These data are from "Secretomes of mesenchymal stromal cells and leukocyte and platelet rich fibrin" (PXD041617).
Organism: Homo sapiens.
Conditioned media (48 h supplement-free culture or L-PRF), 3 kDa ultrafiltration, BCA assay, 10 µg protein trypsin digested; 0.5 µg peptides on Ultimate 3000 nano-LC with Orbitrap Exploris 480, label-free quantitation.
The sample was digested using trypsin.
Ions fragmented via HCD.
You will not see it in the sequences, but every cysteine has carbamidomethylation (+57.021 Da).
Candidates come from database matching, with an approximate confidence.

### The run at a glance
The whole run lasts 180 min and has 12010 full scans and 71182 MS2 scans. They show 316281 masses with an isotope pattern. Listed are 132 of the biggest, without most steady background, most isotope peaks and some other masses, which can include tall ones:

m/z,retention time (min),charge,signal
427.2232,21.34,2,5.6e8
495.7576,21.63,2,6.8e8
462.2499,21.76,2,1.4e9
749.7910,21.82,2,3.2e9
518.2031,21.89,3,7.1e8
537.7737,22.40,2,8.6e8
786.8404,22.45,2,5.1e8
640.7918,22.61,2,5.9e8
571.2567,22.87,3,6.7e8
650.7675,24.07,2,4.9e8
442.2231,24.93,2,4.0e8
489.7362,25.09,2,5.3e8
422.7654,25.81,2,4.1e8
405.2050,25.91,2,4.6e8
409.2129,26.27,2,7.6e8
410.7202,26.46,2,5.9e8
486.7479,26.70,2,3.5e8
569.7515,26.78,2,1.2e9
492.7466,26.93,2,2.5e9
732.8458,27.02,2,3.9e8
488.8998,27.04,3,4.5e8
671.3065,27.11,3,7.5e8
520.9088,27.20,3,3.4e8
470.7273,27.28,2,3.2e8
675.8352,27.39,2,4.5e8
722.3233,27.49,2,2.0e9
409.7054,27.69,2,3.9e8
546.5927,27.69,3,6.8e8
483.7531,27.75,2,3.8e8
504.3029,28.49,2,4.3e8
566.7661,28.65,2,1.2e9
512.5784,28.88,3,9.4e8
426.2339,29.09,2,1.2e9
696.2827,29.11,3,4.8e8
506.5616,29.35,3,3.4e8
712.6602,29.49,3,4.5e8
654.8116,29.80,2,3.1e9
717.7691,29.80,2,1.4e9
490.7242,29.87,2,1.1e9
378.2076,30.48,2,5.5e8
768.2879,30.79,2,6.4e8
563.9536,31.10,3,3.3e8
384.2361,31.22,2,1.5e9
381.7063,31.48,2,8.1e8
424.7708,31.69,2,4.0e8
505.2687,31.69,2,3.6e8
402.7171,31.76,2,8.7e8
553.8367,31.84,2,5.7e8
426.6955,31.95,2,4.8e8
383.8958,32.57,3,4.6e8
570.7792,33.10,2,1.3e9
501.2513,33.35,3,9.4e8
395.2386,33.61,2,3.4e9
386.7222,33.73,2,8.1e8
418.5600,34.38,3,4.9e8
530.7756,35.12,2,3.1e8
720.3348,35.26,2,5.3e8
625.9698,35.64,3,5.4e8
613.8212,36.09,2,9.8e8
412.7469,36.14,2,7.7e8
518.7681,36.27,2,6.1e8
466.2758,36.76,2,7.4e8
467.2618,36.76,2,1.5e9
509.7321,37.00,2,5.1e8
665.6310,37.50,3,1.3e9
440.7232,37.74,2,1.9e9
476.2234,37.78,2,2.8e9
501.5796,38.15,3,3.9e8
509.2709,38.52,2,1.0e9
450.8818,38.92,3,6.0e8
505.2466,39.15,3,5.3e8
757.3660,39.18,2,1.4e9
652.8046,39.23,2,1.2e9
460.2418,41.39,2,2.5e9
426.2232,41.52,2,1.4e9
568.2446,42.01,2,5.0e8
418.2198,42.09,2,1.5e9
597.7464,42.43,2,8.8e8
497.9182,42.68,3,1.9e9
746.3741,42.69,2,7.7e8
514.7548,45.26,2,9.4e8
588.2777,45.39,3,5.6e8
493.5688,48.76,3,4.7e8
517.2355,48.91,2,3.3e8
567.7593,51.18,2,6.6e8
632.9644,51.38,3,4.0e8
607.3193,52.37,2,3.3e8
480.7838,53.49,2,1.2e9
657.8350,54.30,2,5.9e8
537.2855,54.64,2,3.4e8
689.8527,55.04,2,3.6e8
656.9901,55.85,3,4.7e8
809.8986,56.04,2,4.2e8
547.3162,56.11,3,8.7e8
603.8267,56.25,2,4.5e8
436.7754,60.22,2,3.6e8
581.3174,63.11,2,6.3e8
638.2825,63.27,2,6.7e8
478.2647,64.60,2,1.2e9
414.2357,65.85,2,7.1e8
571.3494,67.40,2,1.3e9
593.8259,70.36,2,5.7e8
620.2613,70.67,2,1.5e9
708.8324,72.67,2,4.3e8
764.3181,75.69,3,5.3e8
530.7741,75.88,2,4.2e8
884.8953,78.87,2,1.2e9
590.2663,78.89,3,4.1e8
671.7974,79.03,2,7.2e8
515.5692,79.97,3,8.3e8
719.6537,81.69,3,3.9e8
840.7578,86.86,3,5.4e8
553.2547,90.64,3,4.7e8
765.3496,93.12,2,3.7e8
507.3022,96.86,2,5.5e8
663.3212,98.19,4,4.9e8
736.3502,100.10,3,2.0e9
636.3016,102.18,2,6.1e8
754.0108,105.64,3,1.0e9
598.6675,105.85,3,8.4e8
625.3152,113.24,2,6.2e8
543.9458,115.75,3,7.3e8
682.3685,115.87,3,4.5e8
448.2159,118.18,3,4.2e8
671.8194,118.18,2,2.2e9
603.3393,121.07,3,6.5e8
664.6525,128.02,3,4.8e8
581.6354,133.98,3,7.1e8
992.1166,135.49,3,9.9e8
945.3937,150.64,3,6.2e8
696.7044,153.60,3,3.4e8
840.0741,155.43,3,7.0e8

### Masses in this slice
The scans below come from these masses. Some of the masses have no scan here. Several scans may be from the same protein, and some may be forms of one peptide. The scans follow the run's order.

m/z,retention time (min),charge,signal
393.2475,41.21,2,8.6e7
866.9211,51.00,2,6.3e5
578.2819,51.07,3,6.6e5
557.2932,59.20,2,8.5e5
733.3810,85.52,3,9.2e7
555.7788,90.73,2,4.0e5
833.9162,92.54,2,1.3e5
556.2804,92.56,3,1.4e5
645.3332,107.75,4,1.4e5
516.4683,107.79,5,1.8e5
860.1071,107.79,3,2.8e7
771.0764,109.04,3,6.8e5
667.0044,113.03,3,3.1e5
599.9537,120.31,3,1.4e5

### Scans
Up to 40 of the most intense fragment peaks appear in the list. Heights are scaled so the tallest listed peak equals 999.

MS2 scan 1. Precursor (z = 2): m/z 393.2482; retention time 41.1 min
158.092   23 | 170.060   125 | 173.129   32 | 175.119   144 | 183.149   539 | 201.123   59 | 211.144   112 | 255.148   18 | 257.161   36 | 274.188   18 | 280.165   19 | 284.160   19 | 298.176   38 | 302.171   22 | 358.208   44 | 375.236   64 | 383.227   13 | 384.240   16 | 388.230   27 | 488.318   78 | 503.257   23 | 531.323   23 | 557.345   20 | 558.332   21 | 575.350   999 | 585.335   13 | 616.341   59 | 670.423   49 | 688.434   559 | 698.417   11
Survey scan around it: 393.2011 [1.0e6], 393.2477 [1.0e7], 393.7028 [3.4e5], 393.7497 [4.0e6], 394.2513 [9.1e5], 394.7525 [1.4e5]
Possible peptides: {"PLSITVR": "almost certain, 99%"}
Source protein: Complement C3 (C3, P01024)
Identified fragments: 175.12 y1; 274.19 y2; 375.24 y3; 488.32 y4; 575.35 y5; 688.43 y6; 211.14 b2; 298.18 b3; 158.09 y1-NH3; 257.16 y2-NH3; 358.21 y3-NH3; 557.35 y5-H2O; 670.42 y6-H2O; 280.17 b3-H2O; 183.15 a2; 384.24 prec-H2O 2+; 173.13 int LS-CO; 201.12 int LS; 284.16 int SIT-H2O; 302.17 int SIT

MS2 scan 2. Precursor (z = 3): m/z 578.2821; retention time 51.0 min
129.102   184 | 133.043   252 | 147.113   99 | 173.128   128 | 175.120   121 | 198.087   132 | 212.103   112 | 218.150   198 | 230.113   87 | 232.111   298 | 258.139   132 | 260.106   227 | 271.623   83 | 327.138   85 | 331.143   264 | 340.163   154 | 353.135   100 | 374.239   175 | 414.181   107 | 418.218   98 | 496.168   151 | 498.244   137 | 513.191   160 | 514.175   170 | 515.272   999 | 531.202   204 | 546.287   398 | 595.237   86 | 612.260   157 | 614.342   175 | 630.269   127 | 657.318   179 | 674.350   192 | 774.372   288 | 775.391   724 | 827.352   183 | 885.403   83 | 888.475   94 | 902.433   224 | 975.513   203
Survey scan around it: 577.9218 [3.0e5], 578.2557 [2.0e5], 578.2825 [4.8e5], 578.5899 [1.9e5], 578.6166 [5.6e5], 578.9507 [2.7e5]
Possible peptides: {"QGEDTVQSLTQGDGVAK": "almost certain, 99%"}
Source protein: Complement C3 (C3, P01024)
Identified fragments: 147.11 y1; 218.15 y2; 374.24 y4; 546.29 y6; 674.35 y7; 775.39 y8; 888.48 y9; 975.51 y10; 774.37 y15 2+; 531.20 b5; 630.27 b6; 129.10 y1-H2O; 657.32 y7-NH3; 513.19 b5-H2O; 514.18 b5-NH3; 612.26 b6-H2O; 827.35 b8-H2O; 212.10 int TQ-H2O; 230.11 int TQ

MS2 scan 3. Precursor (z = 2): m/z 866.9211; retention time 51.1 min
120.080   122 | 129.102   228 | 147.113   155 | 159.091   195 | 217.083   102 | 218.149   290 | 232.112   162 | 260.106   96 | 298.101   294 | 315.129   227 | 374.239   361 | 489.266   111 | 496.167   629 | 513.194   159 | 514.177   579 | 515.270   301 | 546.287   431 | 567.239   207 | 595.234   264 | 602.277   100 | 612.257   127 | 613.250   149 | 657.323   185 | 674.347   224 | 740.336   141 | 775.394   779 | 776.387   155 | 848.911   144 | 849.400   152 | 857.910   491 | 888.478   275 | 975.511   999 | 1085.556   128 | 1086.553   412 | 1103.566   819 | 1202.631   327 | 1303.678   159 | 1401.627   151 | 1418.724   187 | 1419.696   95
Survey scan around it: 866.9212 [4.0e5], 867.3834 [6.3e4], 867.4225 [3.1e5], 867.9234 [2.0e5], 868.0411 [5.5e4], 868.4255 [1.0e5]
Same neutral mass as scan 2, in a different charge state and at about the same time. Recurring here: that scan's y1, y2, y4, y6, y7, y8, y9 and y10.
Possible peptides: {"QGEDTVQSLTQGDGVAK": "almost certain, 99%"}
Source protein: Complement C3 (C3, P01024)
Identified fragments: 147.11 y1; 218.15 y2; 374.24 y4; 489.27 y5; 546.29 y6; 674.35 y7; 775.39 y8; 888.48 y9; 975.51 y10; 1103.57 y11; 1202.63 y12; 1303.68 y13; 1418.72 y14; 315.13 b3; 129.10 y1-H2O; 657.32 y7-NH3; 1085.56 y11-H2O; 1086.55 y11-NH3; 298.10 b3-NH3; 513.19 b5-H2O; 514.18 b5-NH3; 612.26 b6-H2O; 613.25 b6-NH3; 857.91 prec-H2O 2+; 217.08 int DT

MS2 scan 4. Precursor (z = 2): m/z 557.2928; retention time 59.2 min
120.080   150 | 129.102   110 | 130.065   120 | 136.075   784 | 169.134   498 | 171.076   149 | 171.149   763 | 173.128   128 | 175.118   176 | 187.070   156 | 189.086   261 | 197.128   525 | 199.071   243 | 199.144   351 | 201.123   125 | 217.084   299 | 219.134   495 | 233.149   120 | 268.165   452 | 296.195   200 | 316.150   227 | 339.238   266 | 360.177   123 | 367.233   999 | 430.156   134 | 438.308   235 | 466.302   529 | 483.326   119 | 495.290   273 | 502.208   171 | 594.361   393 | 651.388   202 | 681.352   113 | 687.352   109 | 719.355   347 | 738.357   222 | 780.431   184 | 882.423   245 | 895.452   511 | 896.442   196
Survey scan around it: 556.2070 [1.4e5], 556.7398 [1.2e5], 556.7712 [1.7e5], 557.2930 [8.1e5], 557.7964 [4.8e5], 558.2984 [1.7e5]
Possible peptides: {"VPVAVQGEDTV": "highly likely, 95%"}
Source protein: Complement C3 (C3, P01024)
Identified fragments: 219.13 y2; 197.13 b2; 296.20 b3; 367.23 b4; 466.30 b5; 594.36 b6; 651.39 b7; 780.43 b8; 895.45 b9; 201.12 y2-H2O; 316.15 y3-H2O; 169.13 a2; 339.24 a4; 438.31 a5; 187.07 int GE; 189.09 int DT-CO; 199.07 int DT-H2O; 217.08 int DT; 268.17 int PVA; 430.16 int QGED; 495.29 int PVAVQ

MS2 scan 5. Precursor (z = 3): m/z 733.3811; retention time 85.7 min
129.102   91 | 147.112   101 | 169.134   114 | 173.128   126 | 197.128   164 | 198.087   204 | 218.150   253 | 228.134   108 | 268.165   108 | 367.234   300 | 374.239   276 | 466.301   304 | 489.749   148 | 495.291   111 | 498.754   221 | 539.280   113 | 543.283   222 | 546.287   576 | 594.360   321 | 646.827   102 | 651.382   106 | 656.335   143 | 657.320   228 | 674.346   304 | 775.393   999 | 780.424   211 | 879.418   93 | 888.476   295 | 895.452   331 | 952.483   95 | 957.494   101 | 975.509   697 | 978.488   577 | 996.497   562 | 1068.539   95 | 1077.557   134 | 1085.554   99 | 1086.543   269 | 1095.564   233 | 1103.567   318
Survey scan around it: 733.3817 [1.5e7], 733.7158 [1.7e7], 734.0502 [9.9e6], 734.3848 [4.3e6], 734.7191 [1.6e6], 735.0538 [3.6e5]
Against scan 3, this peptide measures about 465.29 Da heavier. Shared peaks include that scan's y2, y4, y6, y7, y8, y9, y10 and y11. Shifted by that mass: that scan's b3 to 780.42 (b8 here).
Possible peptides: {"VPVAVQGEDTVQSLTQGDGVAK": "more likely than not, 75%", "PVVAVQGEDTVQSLTQGDGVAK": "less likely, 20%"}
Two adjacent residues could be the other way round.
Source protein: Complement C3 (C3, P01024), if the peptide is right
Identified fragments (best match): 147.11 y1; 218.15 y2; 374.24 y4; 546.29 y6; 674.35 y7; 775.39 y8; 888.48 y9; 975.51 y10; 1103.57 y11; 197.13 b2; 367.23 b4; 466.30 b5; 594.36 b6; 651.38 b7; 780.42 b8; 895.45 b9; 996.50 b10; 1095.56 b11; 129.10 y1-H2O; 656.34 y7-H2O; 657.32 y7-NH3; 957.49 y10-H2O; 1085.55 y11-H2O; 1086.54 y11-NH3; 543.28 y11-H2O 2+; 978.49 b10-H2O; 1077.56 b11-H2O; 169.13 a2; 228.13 int VQ; 268.17 int PVA; 495.29 int PVAVQ

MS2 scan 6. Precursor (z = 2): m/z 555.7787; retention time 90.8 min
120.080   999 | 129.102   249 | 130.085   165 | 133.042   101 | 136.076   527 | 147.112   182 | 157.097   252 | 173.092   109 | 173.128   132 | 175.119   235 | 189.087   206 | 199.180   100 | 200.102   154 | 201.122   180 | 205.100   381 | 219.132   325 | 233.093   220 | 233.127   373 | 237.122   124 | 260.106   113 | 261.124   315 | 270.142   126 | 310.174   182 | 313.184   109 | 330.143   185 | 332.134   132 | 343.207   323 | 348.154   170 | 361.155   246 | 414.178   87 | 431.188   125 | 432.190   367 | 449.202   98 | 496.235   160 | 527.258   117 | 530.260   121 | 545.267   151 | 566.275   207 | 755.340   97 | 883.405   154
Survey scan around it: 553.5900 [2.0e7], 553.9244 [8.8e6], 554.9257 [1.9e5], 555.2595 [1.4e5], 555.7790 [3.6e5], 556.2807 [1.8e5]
Possible peptides: {"TMQALPYSTV": "almost certain, 99%"}
Source protein: Complement C3 (C3, P01024)
Identified fragments: 219.13 y2; 566.28 y5; 233.09 b2; 361.16 b3; 432.19 b4; 545.27 b5; 201.12 y2-H2O; 414.18 b4-H2O; 527.26 b5-H2O; 205.10 a2; 313.18 int QAL; 330.14 int PYS-H2O; 348.15 int PYS; 449.20 int PYST; 136.08 Imm-Y

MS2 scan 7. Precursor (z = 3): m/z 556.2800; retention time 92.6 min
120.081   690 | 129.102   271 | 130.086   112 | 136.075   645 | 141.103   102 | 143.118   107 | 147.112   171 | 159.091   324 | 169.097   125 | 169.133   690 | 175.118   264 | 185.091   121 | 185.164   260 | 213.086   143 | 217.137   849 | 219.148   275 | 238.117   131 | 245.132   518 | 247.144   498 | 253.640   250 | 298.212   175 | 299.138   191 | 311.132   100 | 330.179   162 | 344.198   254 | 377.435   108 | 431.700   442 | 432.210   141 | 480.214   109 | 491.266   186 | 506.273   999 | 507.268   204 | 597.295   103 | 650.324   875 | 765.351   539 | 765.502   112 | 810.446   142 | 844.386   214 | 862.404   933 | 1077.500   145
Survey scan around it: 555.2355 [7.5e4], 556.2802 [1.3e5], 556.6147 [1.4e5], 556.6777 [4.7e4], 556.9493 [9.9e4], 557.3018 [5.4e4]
Possible peptides: {"LMVFVTNPDGSPAYR": "almost certain, 99%"}
Source protein: Complement C3 (C3, P01024)
Identified fragments: 175.12 y1; 506.27 y4; 253.64 y4 2+; 650.32 y6; 765.35 y7; 862.40 y8; 431.70 y8 2+; 1077.50 y10; 245.13 b2; 344.20 b3; 491.27 b4; 844.39 y8-H2O; 480.21 y9-NH3 2+; 217.14 a2; 141.10 int PA-CO; 169.10 int PA; 185.09 int SP; 213.09 int PD; 219.15 int VF-CO; 247.14 int VF; 120.08 Imm-F; 136.08 Imm-Y

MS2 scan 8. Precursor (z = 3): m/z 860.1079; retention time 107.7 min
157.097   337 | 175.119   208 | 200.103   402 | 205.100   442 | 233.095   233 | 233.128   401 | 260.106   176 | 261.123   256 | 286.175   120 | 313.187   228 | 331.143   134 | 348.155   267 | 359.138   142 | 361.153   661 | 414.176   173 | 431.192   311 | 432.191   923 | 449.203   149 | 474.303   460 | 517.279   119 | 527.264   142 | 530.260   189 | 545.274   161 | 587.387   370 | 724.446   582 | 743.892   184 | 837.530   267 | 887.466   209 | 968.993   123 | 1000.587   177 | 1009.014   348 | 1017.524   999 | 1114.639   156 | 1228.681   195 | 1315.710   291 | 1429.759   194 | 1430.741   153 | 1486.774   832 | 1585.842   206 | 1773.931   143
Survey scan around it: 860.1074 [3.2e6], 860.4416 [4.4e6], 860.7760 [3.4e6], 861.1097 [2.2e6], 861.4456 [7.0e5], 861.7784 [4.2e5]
Against scan 6, the neutral mass is about 1467.76 Da heavier. Shared peaks include scan 6's b2, b3, b4 and b5.
Possible peptides: {"TMQALPYSTVGNSNNYLHLSVLR": "almost certain, 99%"}
Source protein: Complement C3 (C3, P01024)
Identified fragments: 175.12 y1; 474.30 y4; 587.39 y5; 724.45 y6; 837.53 y7; 1000.59 y8; 1114.64 y9; 1228.68 y10; 1315.71 y11; 1429.76 y12; 1486.77 y13; 743.89 y13 2+; 1585.84 y14; 1773.93 y16; 887.47 y16 2+; 968.99 y17 2+; 1017.52 y18 2+; 233.10 b2; 361.15 b3; 432.19 b4; 545.27 b5; 1009.01 y18-NH3 2+; 414.18 b4-H2O; 527.26 b5-H2O; 205.10 a2; 517.28 a5; 157.10 int VG; 200.10 int QA; 233.13 int PY-CO; 260.11 int MQ; 261.12 int PY; 313.19 int QAL; 331.14 int MQA; 348.16 int PYS; 449.20 int PYST

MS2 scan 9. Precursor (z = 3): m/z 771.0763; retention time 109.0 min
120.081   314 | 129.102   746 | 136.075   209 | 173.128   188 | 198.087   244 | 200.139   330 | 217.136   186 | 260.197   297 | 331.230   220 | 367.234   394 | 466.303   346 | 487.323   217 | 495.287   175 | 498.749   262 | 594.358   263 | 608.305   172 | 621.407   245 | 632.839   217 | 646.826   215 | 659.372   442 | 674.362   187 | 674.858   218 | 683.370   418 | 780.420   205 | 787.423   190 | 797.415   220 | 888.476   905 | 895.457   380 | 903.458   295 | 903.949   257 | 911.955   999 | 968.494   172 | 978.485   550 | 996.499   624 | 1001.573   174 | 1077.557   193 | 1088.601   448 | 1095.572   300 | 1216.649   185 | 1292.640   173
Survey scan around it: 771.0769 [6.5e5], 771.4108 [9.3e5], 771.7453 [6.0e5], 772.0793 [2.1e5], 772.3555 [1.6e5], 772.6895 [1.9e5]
Relative to scan 4, this peptide measures about 1197.64 Da heavier. Shared peaks include that scan's b4, b5, b6, b8 and b9.
Possible peptides: {"VPVAVQGEDTVQSLTQGDGVAKL": "almost certain, 98%"}
Source protein: Complement C3 (C3, P01024)
Identified fragments: 260.20 y2; 331.23 y3; 487.32 y5; 659.37 y7; 787.42 y8; 888.48 y9; 1001.57 y10; 1088.60 y11; 1216.65 y12; 367.23 b4; 466.30 b5; 594.36 b6; 780.42 b8; 895.46 b9; 996.50 b10; 1095.57 b11; 978.49 b10-H2O; 1077.56 b11-H2O; 1292.64 b13-H2O; 200.14 int AK

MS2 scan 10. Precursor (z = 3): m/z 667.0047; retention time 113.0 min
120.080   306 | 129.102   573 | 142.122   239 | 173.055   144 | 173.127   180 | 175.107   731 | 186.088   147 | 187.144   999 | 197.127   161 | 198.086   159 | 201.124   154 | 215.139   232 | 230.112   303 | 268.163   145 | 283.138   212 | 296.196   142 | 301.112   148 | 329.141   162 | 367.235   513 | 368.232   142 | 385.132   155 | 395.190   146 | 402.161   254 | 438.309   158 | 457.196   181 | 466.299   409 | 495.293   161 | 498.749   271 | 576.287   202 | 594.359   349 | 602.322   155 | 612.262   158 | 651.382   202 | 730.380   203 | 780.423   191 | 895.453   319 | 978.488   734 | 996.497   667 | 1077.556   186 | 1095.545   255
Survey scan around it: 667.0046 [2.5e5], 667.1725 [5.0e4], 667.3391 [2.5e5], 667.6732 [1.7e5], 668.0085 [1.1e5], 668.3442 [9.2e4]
Against scan 9, this peptide measures about 312.21 Da lighter. The peaks in common include scan 9's b4, b5, b6, b8, b9 and b10. Shifted by that mass: that scan's y5 to 175.11 (y2 here).
Possible peptides: {"VPVAVQGEDTVQSLTQGDGV": "almost certain, 99%"}
Source protein: Complement C3 (C3, P01024)
Identified fragments: 175.11 y2; 197.13 b2; 296.20 b3; 367.24 b4; 466.30 b5; 594.36 b6; 651.38 b7; 780.42 b8; 895.45 b9; 996.50 b10; 329.14 y4-H2O; 978.49 b10-H2O; 1077.56 b11-H2O; 438.31 a5; 173.06 int GD; 173.13 int TV-CO; 186.09 int QG; 187.14 int LT-CO; 201.12 int TV; 215.14 int LT; 230.11 int TQ; 268.16 int PVA; 301.11 int QGD; 402.16 int TQGD; 495.29 int PVAVQ

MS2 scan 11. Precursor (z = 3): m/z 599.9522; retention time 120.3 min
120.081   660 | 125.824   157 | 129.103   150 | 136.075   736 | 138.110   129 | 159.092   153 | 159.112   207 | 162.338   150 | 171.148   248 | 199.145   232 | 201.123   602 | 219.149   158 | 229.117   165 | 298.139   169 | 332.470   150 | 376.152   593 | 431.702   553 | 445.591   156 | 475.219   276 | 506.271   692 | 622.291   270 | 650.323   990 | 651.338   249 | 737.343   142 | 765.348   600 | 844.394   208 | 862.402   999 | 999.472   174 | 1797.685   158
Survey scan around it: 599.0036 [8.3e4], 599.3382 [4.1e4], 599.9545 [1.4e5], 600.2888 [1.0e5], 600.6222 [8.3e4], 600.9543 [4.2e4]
Relative to scan 7, this peptide measures about 131.02 Da heavier. Shared peaks include scan 7's y4, y6, y7, y8 and y8 2+. Moved by the same mass: that scan's b2 to 376.15 (b3 here), b3 to 475.22 (b4 here), b4 to 622.29 (b5 here).
Possible peptides: {"DLM(ox)VFVTNPDGSPAYR": "almost certain, 99%"}
Source protein: Complement C3 (C3, P01024)
Identified fragments: 506.27 y4; 650.32 y6; 765.35 y7; 862.40 y8; 431.70 y8 2+; 229.12 b2; 376.15 b3; 475.22 b4; 622.29 b5; 844.39 y8-H2O; 201.12 a2; 120.08 Imm-F; 136.08 Imm-Y

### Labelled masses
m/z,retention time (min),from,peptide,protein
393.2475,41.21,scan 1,PLSITVR,C3
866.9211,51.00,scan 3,QGEDTVQSLTQGDGVAK,C3
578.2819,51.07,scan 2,QGEDTVQSLTQGDGVAK,C3
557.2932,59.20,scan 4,VPVAVQGEDTV,C3
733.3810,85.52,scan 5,VPVAVQGEDTVQSLTQGDGVAK (uncertain),"C3, if the peptide is right"
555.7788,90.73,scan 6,TMQALPYSTV,C3
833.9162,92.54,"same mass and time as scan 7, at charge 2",LMVFVTNPDGSPAYR,C3
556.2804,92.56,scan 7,LMVFVTNPDGSPAYR,C3
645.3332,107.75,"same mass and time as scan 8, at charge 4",TMQALPYSTVGNSNNYLHLSVLR,C3
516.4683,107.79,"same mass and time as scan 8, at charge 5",TMQALPYSTVGNSNNYLHLSVLR,C3
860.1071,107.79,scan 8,TMQALPYSTVGNSNNYLHLSVLR,C3
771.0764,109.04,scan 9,VPVAVQGEDTVQSLTQGDGVAKL,C3
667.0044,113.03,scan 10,VPVAVQGEDTVQSLTQGDGV,C3
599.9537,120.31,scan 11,DLM(ox)VFVTNPDGSPAYR,C3

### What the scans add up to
- Scans 1, 2, 3, 4, 6, 7, 8, 9, 10 and 11: 9 peptides of Complement C3 (C3, P01024). These scans cover residues 371-409, 419-425 and 440-462 of its 1663 residues. Scan 5 may belong here too.